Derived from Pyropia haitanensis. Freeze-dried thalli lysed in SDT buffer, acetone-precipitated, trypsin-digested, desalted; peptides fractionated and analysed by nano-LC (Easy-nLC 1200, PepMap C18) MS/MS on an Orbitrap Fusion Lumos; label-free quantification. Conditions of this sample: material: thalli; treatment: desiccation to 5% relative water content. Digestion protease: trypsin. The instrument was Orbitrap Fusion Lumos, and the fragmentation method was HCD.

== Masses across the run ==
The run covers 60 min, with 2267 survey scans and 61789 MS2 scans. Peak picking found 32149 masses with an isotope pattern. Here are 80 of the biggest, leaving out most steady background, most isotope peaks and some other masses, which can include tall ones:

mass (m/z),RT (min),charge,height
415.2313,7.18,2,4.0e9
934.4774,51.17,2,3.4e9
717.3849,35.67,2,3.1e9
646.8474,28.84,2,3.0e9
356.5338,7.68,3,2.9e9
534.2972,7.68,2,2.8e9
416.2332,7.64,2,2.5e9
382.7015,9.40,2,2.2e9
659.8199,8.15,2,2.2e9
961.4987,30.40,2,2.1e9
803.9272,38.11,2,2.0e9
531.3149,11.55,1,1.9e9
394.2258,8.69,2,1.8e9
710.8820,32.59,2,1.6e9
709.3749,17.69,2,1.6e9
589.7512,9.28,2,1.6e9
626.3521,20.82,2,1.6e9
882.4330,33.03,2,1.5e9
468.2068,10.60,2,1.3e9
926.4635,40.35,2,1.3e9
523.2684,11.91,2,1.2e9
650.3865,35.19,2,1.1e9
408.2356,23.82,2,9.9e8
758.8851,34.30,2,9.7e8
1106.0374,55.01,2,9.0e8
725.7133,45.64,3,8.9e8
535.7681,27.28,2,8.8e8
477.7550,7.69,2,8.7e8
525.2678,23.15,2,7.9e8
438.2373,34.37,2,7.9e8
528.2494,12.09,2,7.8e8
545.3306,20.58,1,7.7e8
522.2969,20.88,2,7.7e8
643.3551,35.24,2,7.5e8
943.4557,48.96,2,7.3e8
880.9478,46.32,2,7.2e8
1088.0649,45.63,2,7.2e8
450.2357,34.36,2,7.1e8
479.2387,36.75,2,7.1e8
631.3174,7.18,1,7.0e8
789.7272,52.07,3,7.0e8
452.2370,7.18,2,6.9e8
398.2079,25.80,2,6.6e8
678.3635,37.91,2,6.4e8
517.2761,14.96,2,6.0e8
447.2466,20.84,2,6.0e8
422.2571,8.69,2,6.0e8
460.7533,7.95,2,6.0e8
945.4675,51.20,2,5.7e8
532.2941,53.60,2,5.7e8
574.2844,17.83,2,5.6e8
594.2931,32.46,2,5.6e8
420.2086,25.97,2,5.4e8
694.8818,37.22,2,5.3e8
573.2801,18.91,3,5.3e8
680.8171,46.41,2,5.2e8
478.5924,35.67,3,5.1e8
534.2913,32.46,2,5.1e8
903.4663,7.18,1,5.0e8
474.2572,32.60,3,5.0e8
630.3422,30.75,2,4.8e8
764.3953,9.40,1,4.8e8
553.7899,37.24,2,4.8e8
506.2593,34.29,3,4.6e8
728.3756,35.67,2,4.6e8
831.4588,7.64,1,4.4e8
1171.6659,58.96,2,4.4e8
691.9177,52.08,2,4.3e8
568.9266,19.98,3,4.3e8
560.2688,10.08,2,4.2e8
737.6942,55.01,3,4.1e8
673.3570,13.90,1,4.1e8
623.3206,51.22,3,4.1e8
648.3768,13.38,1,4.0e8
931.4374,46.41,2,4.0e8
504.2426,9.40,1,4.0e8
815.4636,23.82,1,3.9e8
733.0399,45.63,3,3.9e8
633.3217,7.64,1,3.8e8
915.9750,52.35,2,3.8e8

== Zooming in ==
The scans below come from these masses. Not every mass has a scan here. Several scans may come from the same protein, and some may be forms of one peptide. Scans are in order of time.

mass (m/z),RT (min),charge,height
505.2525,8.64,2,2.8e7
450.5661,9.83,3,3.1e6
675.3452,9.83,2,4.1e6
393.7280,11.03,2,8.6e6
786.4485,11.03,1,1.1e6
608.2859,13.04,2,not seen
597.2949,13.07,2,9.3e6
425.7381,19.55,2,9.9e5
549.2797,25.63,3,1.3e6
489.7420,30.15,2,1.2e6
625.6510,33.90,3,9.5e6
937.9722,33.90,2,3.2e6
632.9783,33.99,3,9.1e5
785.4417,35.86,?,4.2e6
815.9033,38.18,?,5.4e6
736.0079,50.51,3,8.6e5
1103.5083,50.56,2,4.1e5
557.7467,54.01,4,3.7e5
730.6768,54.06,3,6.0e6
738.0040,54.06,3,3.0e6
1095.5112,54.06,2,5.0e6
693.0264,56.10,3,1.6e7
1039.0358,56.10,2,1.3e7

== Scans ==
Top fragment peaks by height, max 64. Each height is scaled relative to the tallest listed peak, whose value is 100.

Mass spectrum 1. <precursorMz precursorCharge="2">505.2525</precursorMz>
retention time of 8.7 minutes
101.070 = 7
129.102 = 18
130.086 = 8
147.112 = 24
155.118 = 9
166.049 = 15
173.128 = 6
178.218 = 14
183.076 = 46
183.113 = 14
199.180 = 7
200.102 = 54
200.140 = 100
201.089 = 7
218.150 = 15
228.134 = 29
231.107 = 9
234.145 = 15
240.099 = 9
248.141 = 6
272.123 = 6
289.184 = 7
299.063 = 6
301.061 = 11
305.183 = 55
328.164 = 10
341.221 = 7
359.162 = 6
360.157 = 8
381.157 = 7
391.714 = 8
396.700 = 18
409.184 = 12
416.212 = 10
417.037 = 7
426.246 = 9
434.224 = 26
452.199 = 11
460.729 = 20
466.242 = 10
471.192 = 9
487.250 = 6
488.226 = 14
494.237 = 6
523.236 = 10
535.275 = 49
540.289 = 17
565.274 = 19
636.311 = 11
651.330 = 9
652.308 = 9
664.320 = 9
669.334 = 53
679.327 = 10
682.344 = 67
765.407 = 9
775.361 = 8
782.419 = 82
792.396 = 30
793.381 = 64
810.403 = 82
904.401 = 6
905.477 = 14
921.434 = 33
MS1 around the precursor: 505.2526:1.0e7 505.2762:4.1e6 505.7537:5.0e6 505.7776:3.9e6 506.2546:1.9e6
Peak labels:
- y1+ +K, 147.112
- y2+ +A, 218.150
- y3+ +S, 305.183
- y4+ +E, 434.224
- y5+ +T, 535.275
- y6+ +F, 682.344
- y7+ +Q, 810.403
- b2+ +AQ, 200.102
- b3+ +Q, 328.164
- y1-H2O+, 129.102
- y1-NH3+, 130.086
- y2-H2O+, 200.140
- y4-H2O+, 416.212
- y6-H2O+, 664.320
- y7-H2O+, 792.396
- y7-NH3+, 793.381
- y7-H2O++, 396.700
- y8-NH3+, 921.434
- y8-H2O++, 460.729
- b2-NH3+, 183.076
- imm(Q), 101.070
Top candidate: AQQFTESAK
Probability correct: 99%
Source protein: Uncharacterized protein (I4F81_001209, A0ACC3BL05, Pyropia yezoensis)
Likely co-fragmented peptide: NLIENHAAK/2 at m/z 505.28, with b2+ 228.134, b3+ 341.221, y4+ 426.246, y5+ 540.289, y6+ 669.334, y7+ 782.419

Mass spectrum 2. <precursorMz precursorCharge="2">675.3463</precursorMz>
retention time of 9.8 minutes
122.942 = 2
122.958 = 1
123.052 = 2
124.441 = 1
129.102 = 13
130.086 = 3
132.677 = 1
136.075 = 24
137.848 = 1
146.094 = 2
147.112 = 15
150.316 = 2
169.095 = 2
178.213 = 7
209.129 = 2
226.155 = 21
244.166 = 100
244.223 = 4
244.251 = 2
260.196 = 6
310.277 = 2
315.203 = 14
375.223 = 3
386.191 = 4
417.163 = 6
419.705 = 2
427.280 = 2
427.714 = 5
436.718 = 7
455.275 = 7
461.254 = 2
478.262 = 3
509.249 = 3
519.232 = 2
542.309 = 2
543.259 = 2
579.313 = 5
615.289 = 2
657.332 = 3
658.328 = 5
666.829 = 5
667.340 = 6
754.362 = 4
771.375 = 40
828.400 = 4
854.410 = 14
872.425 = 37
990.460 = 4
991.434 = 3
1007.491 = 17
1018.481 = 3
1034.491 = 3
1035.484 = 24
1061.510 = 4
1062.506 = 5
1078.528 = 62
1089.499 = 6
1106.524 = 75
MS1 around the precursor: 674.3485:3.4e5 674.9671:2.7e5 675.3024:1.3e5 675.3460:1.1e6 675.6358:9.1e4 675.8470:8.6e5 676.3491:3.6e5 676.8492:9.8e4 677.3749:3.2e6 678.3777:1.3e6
Peak labels:
- y1+ +K, 147.112
- y2+ +P, 244.166
- y3+ +A, 315.203
- y4+ +Y, 478.262
- y5+ +T, 579.313
- b4+, 455.275
- b5+ +S, 542.309
- b7+ +ND, 771.375
- b7++, 386.191
- b8+ +T, 872.425
- b8++, 436.718
- b9+ +Y, 1035.484
- b10+ +A, 1106.524
- y1-H2O+, 129.102
- y1-NH3+, 130.086
- y2-H2O+, 226.155
- y10-NH3+, 1062.506
- b8-H2O+, 854.410
- b8-H2O++, 427.714
- b9-H2O++, 509.249
- b10-NH3+, 1089.499
- a4+, 427.280
- a9+, 1007.491
- a10+, 1078.528
- parent-NH3++, 666.829
- imm(Y), 136.075
Top candidate: RNAISNDTYAPK
Probability correct: 99%
Source protein: Uncharacterized protein (I4F81_004135, A0ACC3BV56, Pyropia yezoensis)

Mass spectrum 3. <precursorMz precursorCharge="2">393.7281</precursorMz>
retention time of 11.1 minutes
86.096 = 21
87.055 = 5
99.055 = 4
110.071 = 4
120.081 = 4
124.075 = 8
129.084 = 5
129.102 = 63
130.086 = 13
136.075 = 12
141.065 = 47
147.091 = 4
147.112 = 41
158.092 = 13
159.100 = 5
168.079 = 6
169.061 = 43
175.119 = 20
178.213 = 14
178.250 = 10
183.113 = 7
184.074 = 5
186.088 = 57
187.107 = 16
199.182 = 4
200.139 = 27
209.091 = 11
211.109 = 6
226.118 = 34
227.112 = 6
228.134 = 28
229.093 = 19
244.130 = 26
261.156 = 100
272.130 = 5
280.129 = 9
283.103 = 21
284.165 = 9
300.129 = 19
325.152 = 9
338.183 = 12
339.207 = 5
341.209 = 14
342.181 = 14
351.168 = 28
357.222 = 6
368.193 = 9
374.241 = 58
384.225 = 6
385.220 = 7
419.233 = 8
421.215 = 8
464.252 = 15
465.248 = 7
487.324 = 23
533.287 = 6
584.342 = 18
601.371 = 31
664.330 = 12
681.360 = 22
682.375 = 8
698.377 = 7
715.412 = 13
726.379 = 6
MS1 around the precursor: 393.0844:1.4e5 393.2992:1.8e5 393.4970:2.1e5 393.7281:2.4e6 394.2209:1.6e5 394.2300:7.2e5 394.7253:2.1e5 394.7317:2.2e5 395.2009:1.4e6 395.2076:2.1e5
Peak labels:
- y1+ +K, 147.112
- y2+ +N, 261.156
- y3+ +L, 374.241
- y4+ +L, 487.324
- y5+ +N, 601.371
- y6+ +N, 715.412
- b2+ +AN, 186.088
- b3+ +N, 300.129
- y1-H2O+, 129.102
- y1-NH3+, 130.086
- y2-NH3+, 244.130
- y5-NH3+, 584.342
- b2-H2O+, 168.079
- b2-NH3+, 169.061
- b3-NH3+, 283.103
- a2+, 158.092
- internal NL-CO, 200.139
- internal NL, 228.134
- internal NN, 229.093
- internal NNL, 342.181
- imm(L/I), 86.096
- imm(N), 87.055
Top candidate: ANNLLNK
Probability correct: 99%
Source protein: Uncharacterized protein (I4F81_004135, A0ACC3BV56, Pyropia yezoensis)

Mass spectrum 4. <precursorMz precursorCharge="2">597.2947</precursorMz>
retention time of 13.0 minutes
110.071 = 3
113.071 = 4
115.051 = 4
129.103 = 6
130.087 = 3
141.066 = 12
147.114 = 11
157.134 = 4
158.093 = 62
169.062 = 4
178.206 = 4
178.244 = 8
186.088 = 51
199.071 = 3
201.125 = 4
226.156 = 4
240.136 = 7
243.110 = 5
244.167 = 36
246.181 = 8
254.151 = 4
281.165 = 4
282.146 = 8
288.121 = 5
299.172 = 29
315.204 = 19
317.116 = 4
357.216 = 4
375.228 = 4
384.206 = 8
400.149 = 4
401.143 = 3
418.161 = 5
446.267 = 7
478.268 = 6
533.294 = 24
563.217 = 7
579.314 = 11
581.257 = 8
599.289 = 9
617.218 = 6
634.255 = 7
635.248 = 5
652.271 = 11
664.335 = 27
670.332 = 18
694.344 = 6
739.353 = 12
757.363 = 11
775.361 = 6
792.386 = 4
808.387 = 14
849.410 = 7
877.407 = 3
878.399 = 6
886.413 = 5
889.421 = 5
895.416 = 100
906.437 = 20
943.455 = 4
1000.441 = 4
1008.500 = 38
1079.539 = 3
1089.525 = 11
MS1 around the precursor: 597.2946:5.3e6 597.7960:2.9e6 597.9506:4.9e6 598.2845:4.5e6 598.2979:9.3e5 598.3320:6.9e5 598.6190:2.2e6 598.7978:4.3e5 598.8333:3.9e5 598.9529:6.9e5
Compared with scan 2, the neutral mass is about 156.10 Da lighter. Recurring here: scan 2's y1+, y2+, y3+, y4+ and y5+. Moved by the same mass: that scan's b4+ to 299.172 (b3+ here).
Peak labels:
- y1+ +K, 147.114
- y2+ +P, 244.167
- y3+ +A, 315.204
- y4+ +Y, 478.268
- y5+ +T, 579.314
- y6+ +D, 694.344
- y7+ +N, 808.387
- y8+ +S, 895.416
- y9+ +I, 1008.500
- y10+ +A, 1079.539
- b2+ +NA, 186.088
- b3+ +I, 299.172
- y1-H2O+, 129.103
- y1-NH3+, 130.087
- y2-H2O+, 226.156
- y8-H2O+, 877.407
- y8-NH3+, 878.399
- b2-NH3+, 169.062
- b3-H2O+, 281.165
- b3-NH3+, 282.146
- a2+, 158.093
- internal IS, 201.125
- internal SNDT, 418.161
Top candidate: NAISNDTYAPK
Probability correct: 99%
Source protein: Uncharacterized protein (I4F81_004135, A0ACC3BV56, Pyropia yezoensis)

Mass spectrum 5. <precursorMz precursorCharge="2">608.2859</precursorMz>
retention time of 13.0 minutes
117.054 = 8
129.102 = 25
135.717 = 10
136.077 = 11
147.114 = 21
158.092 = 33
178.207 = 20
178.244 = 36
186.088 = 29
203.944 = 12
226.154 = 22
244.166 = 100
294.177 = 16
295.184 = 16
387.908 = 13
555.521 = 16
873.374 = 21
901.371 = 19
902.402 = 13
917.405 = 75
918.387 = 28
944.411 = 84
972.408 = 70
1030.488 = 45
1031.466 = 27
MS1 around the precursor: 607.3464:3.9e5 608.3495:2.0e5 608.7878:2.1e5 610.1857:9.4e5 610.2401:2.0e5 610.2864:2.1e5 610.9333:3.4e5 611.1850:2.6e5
Compared with scan 4, this peptide measures about 21.98 Da heavier. The peaks in common include that scan's b2+, y1+ and y2+. Moved by the same mass: scan 4's y8+ to 917.405, y9+ to 1030.488.
Peak labels:
- y1+ +K, 147.114
- y2+ +P, 244.166
- y8+, 917.405
- y9+ +I, 1030.488
- b2+ +NA, 186.088
- b8+, 901.371
- b9+ +A, 972.408
- y1-H2O+, 129.102
- y2-H2O+, 226.154
- a2+, 158.092
- a8+, 873.374
- a9+, 944.411
- imm(Y), 136.077
Top candidate: NAISNDTYAPK + a sodium ion in place of a proton (+21.982 Da) (site open)
Probability correct: 90%
Source protein: Uncharacterized protein (I4F81_004135, A0ACC3BV56, Pyropia yezoensis)

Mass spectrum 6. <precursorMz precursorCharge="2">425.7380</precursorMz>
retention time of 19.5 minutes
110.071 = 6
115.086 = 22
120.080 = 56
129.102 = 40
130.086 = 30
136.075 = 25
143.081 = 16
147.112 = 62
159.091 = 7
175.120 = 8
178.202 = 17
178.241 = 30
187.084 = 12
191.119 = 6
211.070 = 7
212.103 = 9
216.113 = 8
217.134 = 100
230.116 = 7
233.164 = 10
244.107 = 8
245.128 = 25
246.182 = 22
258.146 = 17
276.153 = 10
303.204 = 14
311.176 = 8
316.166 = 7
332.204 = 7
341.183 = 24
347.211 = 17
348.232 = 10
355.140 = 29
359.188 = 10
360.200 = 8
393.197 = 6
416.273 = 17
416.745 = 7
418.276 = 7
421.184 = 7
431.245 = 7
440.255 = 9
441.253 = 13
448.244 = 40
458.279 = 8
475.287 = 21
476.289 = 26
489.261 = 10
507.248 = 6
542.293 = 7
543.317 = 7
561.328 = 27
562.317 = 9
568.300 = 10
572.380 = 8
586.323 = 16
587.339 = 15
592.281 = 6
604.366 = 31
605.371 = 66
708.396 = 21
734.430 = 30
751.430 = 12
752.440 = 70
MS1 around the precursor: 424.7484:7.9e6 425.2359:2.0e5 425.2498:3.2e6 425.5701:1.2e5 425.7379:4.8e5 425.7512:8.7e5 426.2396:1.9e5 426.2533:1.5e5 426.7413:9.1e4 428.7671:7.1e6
Peak labels:
- y1+ +K, 147.112
- y2+ +E, 276.153
- y4+ +TA, 448.244
- y5+ +L, 561.328
- y6+ +F, 708.396
- b2+ +AA, 143.081
- y1-H2O+, 129.102
- y1-NH3+, 130.086
- y2-H2O+, 258.146
- y4-NH3++, 216.113
- y5-H2O+, 543.317
- a2+, 115.086
- imm(F), 120.080
Top candidate: AAFLTAEK
Probability correct: 98%
Source protein: Uncharacterized protein (I4F81_008614, A0ACC3C810, Pyropia yezoensis)

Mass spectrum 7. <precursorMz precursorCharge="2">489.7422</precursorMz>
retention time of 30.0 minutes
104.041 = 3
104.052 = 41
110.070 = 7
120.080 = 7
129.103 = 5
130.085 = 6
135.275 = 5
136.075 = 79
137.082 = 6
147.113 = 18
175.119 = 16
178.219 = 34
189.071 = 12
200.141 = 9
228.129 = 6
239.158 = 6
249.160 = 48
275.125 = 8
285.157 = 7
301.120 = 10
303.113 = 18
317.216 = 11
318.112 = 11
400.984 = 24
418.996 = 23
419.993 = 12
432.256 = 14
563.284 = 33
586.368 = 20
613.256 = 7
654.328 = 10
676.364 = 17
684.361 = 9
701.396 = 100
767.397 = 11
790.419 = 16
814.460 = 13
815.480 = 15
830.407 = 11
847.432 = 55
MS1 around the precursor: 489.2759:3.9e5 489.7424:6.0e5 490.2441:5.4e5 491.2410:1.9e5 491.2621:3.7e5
Peak labels:
- y1+ +K, 147.113
- y3+ +AV, 317.216
- y5+ +MD, 563.284
- y6+ +I, 676.364
- y7+ +N, 790.419
- y8+ +G, 847.432
- b2+ +MG, 189.071
- b3+ +N, 303.113
- y1-H2O+, 129.103
- y1-NH3+, 130.085
- y8-NH3+, 830.407
- internal GNI, 285.157
- internal MDA, 318.112
- imm(M), 104.052
Top candidate: MGNIMDAVK
Probability correct: 99%
Source protein: Uncharacterized protein (I4F81_001209, A0ACC3BL05, Pyropia yezoensis)

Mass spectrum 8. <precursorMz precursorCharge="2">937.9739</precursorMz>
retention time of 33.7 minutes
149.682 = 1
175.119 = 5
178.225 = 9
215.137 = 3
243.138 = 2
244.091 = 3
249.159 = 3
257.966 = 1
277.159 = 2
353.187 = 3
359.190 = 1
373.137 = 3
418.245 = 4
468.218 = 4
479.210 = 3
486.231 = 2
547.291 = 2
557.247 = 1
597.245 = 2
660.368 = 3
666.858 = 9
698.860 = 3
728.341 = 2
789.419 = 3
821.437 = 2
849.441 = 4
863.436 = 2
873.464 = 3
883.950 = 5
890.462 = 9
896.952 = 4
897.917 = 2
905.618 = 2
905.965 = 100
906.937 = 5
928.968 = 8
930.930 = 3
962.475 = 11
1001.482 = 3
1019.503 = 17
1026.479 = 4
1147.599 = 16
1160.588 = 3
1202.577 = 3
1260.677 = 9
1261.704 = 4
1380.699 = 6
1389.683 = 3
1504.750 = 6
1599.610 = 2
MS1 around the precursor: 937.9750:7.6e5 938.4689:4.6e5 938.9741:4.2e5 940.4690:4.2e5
Peak labels:
- y1+ +R, 175.119
- y4+ +ATA, 418.245
- y5+ +E, 547.291
- y6+ +I, 660.368
- y7+ +E, 789.419
- y8+ +T, 890.462
- y9+ +E, 1019.503
- y10+ +K, 1147.599
- y11+ +L, 1260.677
- y13+ +DE, 1504.750
- y15++ +LQ, 873.464
- b2+ +EL, 243.138
- b6+, 728.341
- y9-H2O+, 1001.482
- b3-H2O+, 353.187
- b4-H2O+, 468.218
- b5-H2O+, 597.245
- a2+, 215.137
- parent-H2O++, 928.968
- internal QDE, 373.137
Top candidate: ELQDELKETEIEATAR
Probability correct: 99%
Source protein: Uncharacterized protein (I4F81_001209, A0ACC3BL05, Pyropia yezoensis)

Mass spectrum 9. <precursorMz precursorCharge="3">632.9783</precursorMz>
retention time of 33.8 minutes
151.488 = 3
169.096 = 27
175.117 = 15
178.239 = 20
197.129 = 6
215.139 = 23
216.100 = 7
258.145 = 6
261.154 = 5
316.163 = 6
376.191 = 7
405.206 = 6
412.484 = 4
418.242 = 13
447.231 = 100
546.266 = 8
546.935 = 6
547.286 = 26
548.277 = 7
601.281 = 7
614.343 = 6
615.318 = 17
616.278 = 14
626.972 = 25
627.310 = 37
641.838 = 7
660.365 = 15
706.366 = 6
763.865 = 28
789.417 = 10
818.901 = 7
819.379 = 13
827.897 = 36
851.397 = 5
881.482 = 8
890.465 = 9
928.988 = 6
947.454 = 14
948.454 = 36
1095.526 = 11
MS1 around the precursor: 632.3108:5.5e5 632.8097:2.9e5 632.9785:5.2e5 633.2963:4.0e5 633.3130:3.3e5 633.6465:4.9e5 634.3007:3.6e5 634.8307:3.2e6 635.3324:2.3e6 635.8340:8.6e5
Against scan 8, the neutral mass is about 21.98 Da heavier. Recurring here: scan 8's y1+, y4+, y5+, y6+, y7+ and y8+.
Peak labels:
- y1+ +R, 175.117
- y4+ +ATA, 418.242
- y5+ +E, 547.286
- y6+ +I, 660.365
- y7+ +E, 789.417
- y8+ +T, 890.465
- y11++ +LKE[Cation:Na], 641.838
- y12++ +E, 706.366
- y13++ +D, 763.865
- y14++ +Q, 827.897
- y14-H2O++, 818.901
- y14-NH3++, 819.379
- a2+, 215.139
- parent-H2O+++, 626.972
- parent-NH3+++, 627.310
Top candidate: ELQDELKETEIEATAR with a sodium ion in place of a proton (+21.982 Da); the site is not settled
Probability correct: 90%
Source protein: Uncharacterized protein (I4F81_001209, A0ACC3BL05, Pyropia yezoensis)

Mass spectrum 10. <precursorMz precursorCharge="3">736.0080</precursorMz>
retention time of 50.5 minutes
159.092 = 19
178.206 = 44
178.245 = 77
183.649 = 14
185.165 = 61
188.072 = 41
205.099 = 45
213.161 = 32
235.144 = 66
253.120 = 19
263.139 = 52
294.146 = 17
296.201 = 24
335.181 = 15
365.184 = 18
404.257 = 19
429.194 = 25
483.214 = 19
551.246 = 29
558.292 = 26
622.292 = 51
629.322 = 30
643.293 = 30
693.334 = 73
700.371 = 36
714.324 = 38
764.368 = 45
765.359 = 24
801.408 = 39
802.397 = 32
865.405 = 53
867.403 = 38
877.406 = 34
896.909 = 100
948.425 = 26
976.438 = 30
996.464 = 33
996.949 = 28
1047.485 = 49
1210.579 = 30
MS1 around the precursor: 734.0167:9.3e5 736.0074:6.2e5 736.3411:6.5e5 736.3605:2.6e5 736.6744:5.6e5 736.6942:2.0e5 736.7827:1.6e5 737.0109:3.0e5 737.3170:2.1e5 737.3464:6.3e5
Peak labels:
- y2+ +M[Oxidation]K, 294.146
- y3+ +A, 365.184
- y5+ +DA, 551.246
- y6+ +A, 622.292
- y7+ +A, 693.334
- y8+ +A, 764.368
- y9+ +T, 865.405
- y10+ +M, 996.464
- b2+ +YV, 263.139
- b10+, 1047.485
- b11+ +Y, 1210.579
- y6-CH4SO+, 558.292
- y7-CH4SO+, 629.322
- y9-CH4SO+, 801.408
- b7-H2O+, 700.371
- a2+, 235.144
- internal PTSVEE, 643.293
Top candidate: YVAPTSVEEAYMTAAADAAM[Oxidation]K
Probability correct: 99%
Source protein: Uncharacterized protein (I4F81_004135, A0ACC3BV56, Pyropia yezoensis)

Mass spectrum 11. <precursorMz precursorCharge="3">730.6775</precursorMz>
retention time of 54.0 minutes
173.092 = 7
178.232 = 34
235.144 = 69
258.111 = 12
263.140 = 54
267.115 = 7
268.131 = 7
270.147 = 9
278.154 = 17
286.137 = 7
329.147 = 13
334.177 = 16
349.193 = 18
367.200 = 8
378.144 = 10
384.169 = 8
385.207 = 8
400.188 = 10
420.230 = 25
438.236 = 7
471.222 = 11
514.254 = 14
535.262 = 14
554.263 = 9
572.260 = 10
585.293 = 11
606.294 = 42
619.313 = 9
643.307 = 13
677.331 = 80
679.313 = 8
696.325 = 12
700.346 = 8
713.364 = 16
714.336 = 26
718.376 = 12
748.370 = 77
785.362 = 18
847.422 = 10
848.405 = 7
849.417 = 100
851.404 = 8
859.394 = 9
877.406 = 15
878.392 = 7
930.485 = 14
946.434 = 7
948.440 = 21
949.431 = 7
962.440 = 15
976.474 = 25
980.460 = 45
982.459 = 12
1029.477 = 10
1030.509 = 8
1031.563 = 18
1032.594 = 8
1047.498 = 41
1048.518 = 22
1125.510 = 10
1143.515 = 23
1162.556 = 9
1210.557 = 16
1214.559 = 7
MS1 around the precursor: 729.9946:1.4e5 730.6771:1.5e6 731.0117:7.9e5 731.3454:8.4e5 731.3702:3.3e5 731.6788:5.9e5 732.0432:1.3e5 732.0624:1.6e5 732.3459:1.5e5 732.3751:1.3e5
Relative to scan 10, this peptide measures about 15.99 Da lighter. The peaks in common include that scan's b2+, b10+ and b11+. Moved by the same mass: scan 10's y2+ to 278.154, y3+ to 349.193, y5+ to 535.262, y6+ to 606.294, y7+ to 677.331.
Peak labels:
- y2+ +MK, 278.154
- y3+ +A, 349.193
- y4+ +A, 420.230
- y5+ +D, 535.262
- y5++, 268.131
- y6+ +A, 606.294
- y7+ +A, 677.331
- y8+ +A, 748.370
- y9+ +T, 849.417
- y10+ +M, 980.460
- y11+ +Y, 1143.515
- y11++, 572.260
- y12+ +A, 1214.559
- b2+ +YV, 263.140
- b3+ +A, 334.177
- b6+ +PTS, 619.313
- b7+ +V, 718.376
- b8+ +E, 847.422
- b9+ +E, 976.474
- b10+ +A, 1047.498
- b11+ +Y, 1210.557
- y10-H2O+, 962.440
- y11-H2O+, 1125.510
- b10-H2O+, 1029.477
- a2+, 235.144
- internal TA, 173.092
- internal AAD, 258.111
- internal APT, 270.147
- internal AAAD, 329.147
- internal PTSV, 385.207
- internal PTSVE, 514.254
Top candidate: YVAPTSVEEAYMTAAADAAMK
Probability correct: 99%
Source protein: Uncharacterized protein (I4F81_004135, A0ACC3BV56, Pyropia yezoensis)

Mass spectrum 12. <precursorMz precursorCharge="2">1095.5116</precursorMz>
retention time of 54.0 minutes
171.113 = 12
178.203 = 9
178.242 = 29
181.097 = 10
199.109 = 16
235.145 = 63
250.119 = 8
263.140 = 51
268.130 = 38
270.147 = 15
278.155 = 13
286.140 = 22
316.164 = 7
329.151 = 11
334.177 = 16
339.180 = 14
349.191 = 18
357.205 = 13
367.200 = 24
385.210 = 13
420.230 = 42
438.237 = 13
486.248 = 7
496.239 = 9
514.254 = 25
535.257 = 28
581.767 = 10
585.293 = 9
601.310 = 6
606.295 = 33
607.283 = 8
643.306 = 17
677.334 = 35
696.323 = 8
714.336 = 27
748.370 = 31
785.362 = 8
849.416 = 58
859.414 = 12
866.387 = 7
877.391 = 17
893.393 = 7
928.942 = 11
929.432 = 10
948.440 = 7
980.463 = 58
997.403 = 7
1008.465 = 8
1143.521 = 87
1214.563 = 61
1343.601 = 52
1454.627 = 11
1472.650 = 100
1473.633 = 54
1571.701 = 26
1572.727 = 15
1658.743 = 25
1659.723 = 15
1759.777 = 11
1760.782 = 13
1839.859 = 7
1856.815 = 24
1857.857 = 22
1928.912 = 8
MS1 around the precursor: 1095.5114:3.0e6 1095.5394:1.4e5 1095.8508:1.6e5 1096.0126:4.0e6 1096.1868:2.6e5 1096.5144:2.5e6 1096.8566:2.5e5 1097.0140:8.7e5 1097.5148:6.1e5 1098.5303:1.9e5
Same neutral mass as scan 11, at another charge and at about the same time. Recurring here: scan 11's y5+, y6+, y7+, y8+, y9+, y10+, y11+ and y12+.
Peak labels:
- y2+ +MK, 278.155
- y3+ +A, 349.191
- y4+ +A, 420.230
- y5+ +D, 535.257
- y6+ +A, 606.295
- y7+ +A, 677.334
- y8+ +A, 748.370
- y9+ +T, 849.416
- y10+ +M, 980.463
- y11+ +Y, 1143.521
- y12+ +A, 1214.563
- y13+ +E, 1343.601
- y14+ +E, 1472.650
- y15+ +V, 1571.701
- y16+ +S, 1658.743
- y17+ +T, 1759.777
- b2+ +YV, 263.140
- b3+ +A, 334.177
- y14-H2O+, 1454.627
- b3-H2O+, 316.164
- a2+, 235.145
- internal VA, 171.113
- internal PT-H2O, 181.097
- internal PT, 199.109
- internal PTS-H2O, 268.130
- internal APT, 270.147
- internal PTS, 286.140
- internal PTSV, 385.210
- internal PTSVE, 514.254
- y17+ M+1, 1760.782
Top candidate: YVAPTSVEEAYMTAAADAAMK
Probability correct: 99%
Source protein: Uncharacterized protein (I4F81_004135, A0ACC3BV56, Pyropia yezoensis)

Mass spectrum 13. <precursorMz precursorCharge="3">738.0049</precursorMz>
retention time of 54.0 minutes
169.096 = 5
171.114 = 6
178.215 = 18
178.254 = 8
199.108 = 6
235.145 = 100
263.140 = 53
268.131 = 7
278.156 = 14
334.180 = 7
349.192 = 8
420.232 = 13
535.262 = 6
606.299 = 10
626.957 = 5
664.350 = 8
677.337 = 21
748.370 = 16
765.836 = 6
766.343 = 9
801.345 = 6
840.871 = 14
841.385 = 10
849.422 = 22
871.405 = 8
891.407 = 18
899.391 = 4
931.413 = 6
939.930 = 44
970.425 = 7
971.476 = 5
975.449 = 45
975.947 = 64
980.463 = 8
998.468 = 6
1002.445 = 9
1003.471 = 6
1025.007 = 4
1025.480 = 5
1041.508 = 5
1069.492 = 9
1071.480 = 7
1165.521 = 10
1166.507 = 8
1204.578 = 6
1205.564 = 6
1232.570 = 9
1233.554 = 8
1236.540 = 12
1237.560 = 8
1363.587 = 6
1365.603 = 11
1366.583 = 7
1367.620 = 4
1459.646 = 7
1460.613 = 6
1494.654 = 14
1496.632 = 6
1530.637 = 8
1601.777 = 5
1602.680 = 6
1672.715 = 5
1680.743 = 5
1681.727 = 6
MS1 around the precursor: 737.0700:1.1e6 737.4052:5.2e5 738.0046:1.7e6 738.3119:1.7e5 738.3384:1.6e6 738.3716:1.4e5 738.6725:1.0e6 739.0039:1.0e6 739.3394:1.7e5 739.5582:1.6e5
Relative to scan 11, the neutral mass is about 21.98 Da heavier. Recurring here: that scan's y4+, y5+, y5++, y6+, y7+, y8+, y9+ and y10+. Moved by the same mass: scan 11's b9+ to 998.468, b10+ to 1069.492.
Peak labels:
- y2+ +MK, 278.156
- y3+ +A, 349.192
- y4+ +A, 420.232
- y5+ +D, 535.262
- y5++, 268.131
- y6+ +A, 606.299
- y7+ +A, 677.337
- y8+ +A, 748.370
- y9+ +T, 849.422
- y10+ +M, 980.463
- y13+ +E[Cation:Na]AY, 1365.603
- y14+ +E, 1494.654
- y16+ +SV, 1680.743
- y16++, 840.871
- y17++ +T, 891.407
- y18++ +P, 939.930
- y18+++, 626.957
- y19++ +A, 975.449
- b2+ +YV, 263.140
- b3+ +A, 334.180
- b9+, 998.468
- b10+ +A, 1069.492
- b11+ +Y, 1232.570
- b12+ +M, 1363.587
- y18-NH3++, 931.413
- a2+, 235.145
- internal VA, 171.114
- internal PT, 199.108
- y19++ M+1, 975.947
Top candidate: YVAPTSVEEAYMTAAADAAMK and a sodium ion in place of a proton (+21.982 Da), position not fixed by the fragments
Probability correct: 90%
Source protein: Uncharacterized protein (I4F81_004135, A0ACC3BV56, Pyropia yezoensis)

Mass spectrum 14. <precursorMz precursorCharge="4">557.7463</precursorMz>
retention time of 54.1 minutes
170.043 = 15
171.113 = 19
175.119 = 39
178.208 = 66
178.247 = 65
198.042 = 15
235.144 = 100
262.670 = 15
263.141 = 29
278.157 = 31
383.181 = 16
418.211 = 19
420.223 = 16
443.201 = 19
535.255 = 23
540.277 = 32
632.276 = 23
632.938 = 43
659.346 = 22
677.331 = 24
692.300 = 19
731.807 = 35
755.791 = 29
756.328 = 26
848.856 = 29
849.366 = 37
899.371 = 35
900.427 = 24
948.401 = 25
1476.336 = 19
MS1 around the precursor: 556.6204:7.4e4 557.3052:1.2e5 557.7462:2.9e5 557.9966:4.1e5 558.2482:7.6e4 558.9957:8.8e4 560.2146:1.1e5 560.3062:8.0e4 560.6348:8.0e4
Peak labels:
- y2+ +MK, 278.157
- y4+ +AA, 420.223
- y5+ +D, 535.255
- y7+ +AA, 677.331
- y14++, 755.791
- y16++ +SV, 848.856
- y17++ +T, 899.371
- b2+ +YV, 263.141
- a2+, 235.144
Top candidate: YVAPTSVEEAYMTAAADAAMK + a calcium ion in place of two protons (+37.947 Da) (site open)
Probability correct: 40%
Source protein: Uncharacterized protein (I4F81_004135, A0ACC3BV56, Pyropia yezoensis), if the peptide is right

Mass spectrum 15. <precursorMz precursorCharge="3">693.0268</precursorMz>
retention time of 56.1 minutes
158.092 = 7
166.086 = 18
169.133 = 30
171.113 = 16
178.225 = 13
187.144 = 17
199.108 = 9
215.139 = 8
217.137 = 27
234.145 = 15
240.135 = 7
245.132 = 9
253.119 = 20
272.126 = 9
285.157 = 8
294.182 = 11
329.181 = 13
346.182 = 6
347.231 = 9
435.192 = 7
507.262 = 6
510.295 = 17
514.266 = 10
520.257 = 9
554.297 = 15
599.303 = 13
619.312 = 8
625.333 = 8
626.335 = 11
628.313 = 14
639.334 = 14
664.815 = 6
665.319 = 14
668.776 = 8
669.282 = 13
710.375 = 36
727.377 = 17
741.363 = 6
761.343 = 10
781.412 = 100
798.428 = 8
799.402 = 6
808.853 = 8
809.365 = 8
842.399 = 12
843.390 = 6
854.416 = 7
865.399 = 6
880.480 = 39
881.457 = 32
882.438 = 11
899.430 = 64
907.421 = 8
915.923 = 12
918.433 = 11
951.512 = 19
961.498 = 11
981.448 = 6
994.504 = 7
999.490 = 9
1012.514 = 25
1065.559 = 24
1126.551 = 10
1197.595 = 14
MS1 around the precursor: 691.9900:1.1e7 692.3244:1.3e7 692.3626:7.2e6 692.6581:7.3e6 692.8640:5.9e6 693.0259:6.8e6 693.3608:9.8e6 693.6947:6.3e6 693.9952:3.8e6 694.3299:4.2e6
Peak labels:
- y2+ +SK, 234.145
- y3+ +L, 347.231
- y4+ +Y, 510.295
- y5+ +E, 639.334
- y6+ +A, 710.375
- y7+ +A, 781.412
- y8+ +V, 880.480
- y9+ +A, 951.512
- y10+ +N, 1065.559
- b2+ +TP, 199.108
- b5+ +PAF, 514.266
- b7+ +GG, 628.313
- b11+, 1012.514
- b12+ +N, 1126.551
- b13+ +A, 1197.595
- b11-H2O+, 994.504
- a2+, 171.113
- internal DGV, 272.126
- internal VNA, 285.157
Top candidate: TPPAFGGIDGVNAVAAEYLSK
Probability correct: 99%
Source protein: Uncharacterized protein (I4F81_004135, A0ACC3BV56, Pyropia yezoensis)

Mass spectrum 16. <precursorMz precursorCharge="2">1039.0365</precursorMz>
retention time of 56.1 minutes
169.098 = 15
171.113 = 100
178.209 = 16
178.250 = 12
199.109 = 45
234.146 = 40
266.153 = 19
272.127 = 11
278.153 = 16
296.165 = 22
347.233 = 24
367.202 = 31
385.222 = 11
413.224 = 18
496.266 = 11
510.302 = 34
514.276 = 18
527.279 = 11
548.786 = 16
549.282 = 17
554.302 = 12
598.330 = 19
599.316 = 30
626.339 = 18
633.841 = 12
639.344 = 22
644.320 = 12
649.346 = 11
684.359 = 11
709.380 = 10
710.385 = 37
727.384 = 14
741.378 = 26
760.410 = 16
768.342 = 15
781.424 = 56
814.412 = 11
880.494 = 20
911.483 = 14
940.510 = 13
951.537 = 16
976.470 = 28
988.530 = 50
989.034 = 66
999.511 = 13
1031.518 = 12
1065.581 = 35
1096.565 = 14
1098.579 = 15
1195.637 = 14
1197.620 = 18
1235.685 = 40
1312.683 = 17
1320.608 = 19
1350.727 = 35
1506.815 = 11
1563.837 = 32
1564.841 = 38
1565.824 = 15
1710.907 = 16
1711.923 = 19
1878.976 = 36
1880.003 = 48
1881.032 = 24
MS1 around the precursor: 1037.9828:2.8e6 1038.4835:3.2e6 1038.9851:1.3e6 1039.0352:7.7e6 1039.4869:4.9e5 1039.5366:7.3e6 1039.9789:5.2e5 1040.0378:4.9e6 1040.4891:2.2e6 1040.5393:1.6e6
The same neutral mass as scan 15, in a different charge state and at about the same time. The peaks in common include scan 15's y2+, y3+, y4+, y5+, y6+, y7+, y8+ and y10+.
Peak labels:
- y2+ +SK, 234.146
- y3+ +L, 347.233
- y4+ +Y, 510.302
- y5+ +E, 639.344
- y6+ +A, 710.385
- y7+ +A, 781.424
- y8+ +V, 880.494
- y9+ +A, 951.537
- y10+ +N, 1065.581
- y15+, 1506.815
- y16+ +G, 1563.837
- y17+ +F, 1710.907
- y19+ +PA, 1878.976
- y20++ +P, 988.530
- b2+ +TP, 199.109
- b3+ +P, 296.165
- b4+ +A, 367.202
- b5+ +F, 514.276
- b13+, 1197.620
- b3-H2O+, 278.153
- b5-H2O+, 496.266
- a2+, 171.113
- internal PPA, 266.153
- internal DGV, 272.127
- internal PPAF, 413.224
- y20++ M+1, 989.034
- y16+ M+1, 1564.841
- y17+ M+1, 1711.923
Top candidate: TPPAFGGIDGVNAVAAEYLSK
Probability correct: 99%
Source protein: Uncharacterized protein (I4F81_004135, A0ACC3BV56, Pyropia yezoensis)

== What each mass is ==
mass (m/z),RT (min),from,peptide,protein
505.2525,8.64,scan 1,AQQFTESAK,Uncharacterized protein (A0ACC3BL05)
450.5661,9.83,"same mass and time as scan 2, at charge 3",RNAISNDTYAPK,Uncharacterized protein (A0ACC3BV56)
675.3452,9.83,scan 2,RNAISNDTYAPK,Uncharacterized protein (A0ACC3BV56)
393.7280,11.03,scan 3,ANNLLNK,Uncharacterized protein (A0ACC3BV56)
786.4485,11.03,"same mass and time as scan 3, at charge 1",ANNLLNK,Uncharacterized protein (A0ACC3BV56)
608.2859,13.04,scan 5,"NAISNDTYAPK, carrying a sodium ion in place of a proton (+21.982 Da) at an undetermined site",Uncharacterized protein (A0ACC3BV56)
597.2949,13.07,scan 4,NAISNDTYAPK,Uncharacterized protein (A0ACC3BV56)
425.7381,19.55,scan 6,AAFLTAEK,Uncharacterized protein (A0ACC3C810)
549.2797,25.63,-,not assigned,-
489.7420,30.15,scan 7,MGNIMDAVK,Uncharacterized protein (A0ACC3BL05)
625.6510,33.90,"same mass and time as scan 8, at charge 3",ELQDELKETEIEATAR,Uncharacterized protein (A0ACC3BL05)
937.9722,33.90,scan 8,ELQDELKETEIEATAR,Uncharacterized protein (A0ACC3BL05)
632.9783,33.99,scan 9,ELQDELKETEIEATAR with a sodium ion in place of a proton (+21.982 Da); the site is not settled,Uncharacterized protein (A0ACC3BL05)
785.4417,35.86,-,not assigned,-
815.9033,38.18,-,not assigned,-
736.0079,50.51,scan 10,YVAPTSVEEAYMTAAADAAM[Oxidation]K,Uncharacterized protein (A0ACC3BV56)
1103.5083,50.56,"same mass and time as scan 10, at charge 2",YVAPTSVEEAYMTAAADAAM[Oxidation]K,Uncharacterized protein (A0ACC3BV56)
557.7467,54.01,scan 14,"YVAPTSVEEAYMTAAADAAMK, carrying a calcium ion in place of two protons (+37.947 Da) at an undetermined site (only a guess)","Uncharacterized protein (A0ACC3BV56), if the peptide is right"
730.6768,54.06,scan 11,YVAPTSVEEAYMTAAADAAMK,Uncharacterized protein (A0ACC3BV56)
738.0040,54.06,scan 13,"YVAPTSVEEAYMTAAADAAMK, carrying a sodium ion in place of a proton (+21.982 Da) at an undetermined site",Uncharacterized protein (A0ACC3BV56)
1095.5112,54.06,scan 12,YVAPTSVEEAYMTAAADAAMK,Uncharacterized protein (A0ACC3BV56)
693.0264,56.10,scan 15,TPPAFGGIDGVNAVAAEYLSK,Uncharacterized protein (A0ACC3BV56)
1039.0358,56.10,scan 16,TPPAFGGIDGVNAVAAEYLSK,Uncharacterized protein (A0ACC3BV56)

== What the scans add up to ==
- Scans 1, 7, 8 and 9: 3 peptides of Uncharacterized protein (I4F81_001209, A0ACC3BL05, Pyropia yezoensis). These scans cover residues 62-70 and 72-96 of its 316 residues.
- Scans 2, 3, 4, 5, 10, 11, 12, 13, 15 and 16: 5 peptides of Uncharacterized protein (I4F81_004135, A0ACC3BV56, Pyropia yezoensis). These scans cover residues 38-49, 75-81, 216-236 and 243-263 of its 312 residues. Scan 14 may belong here too.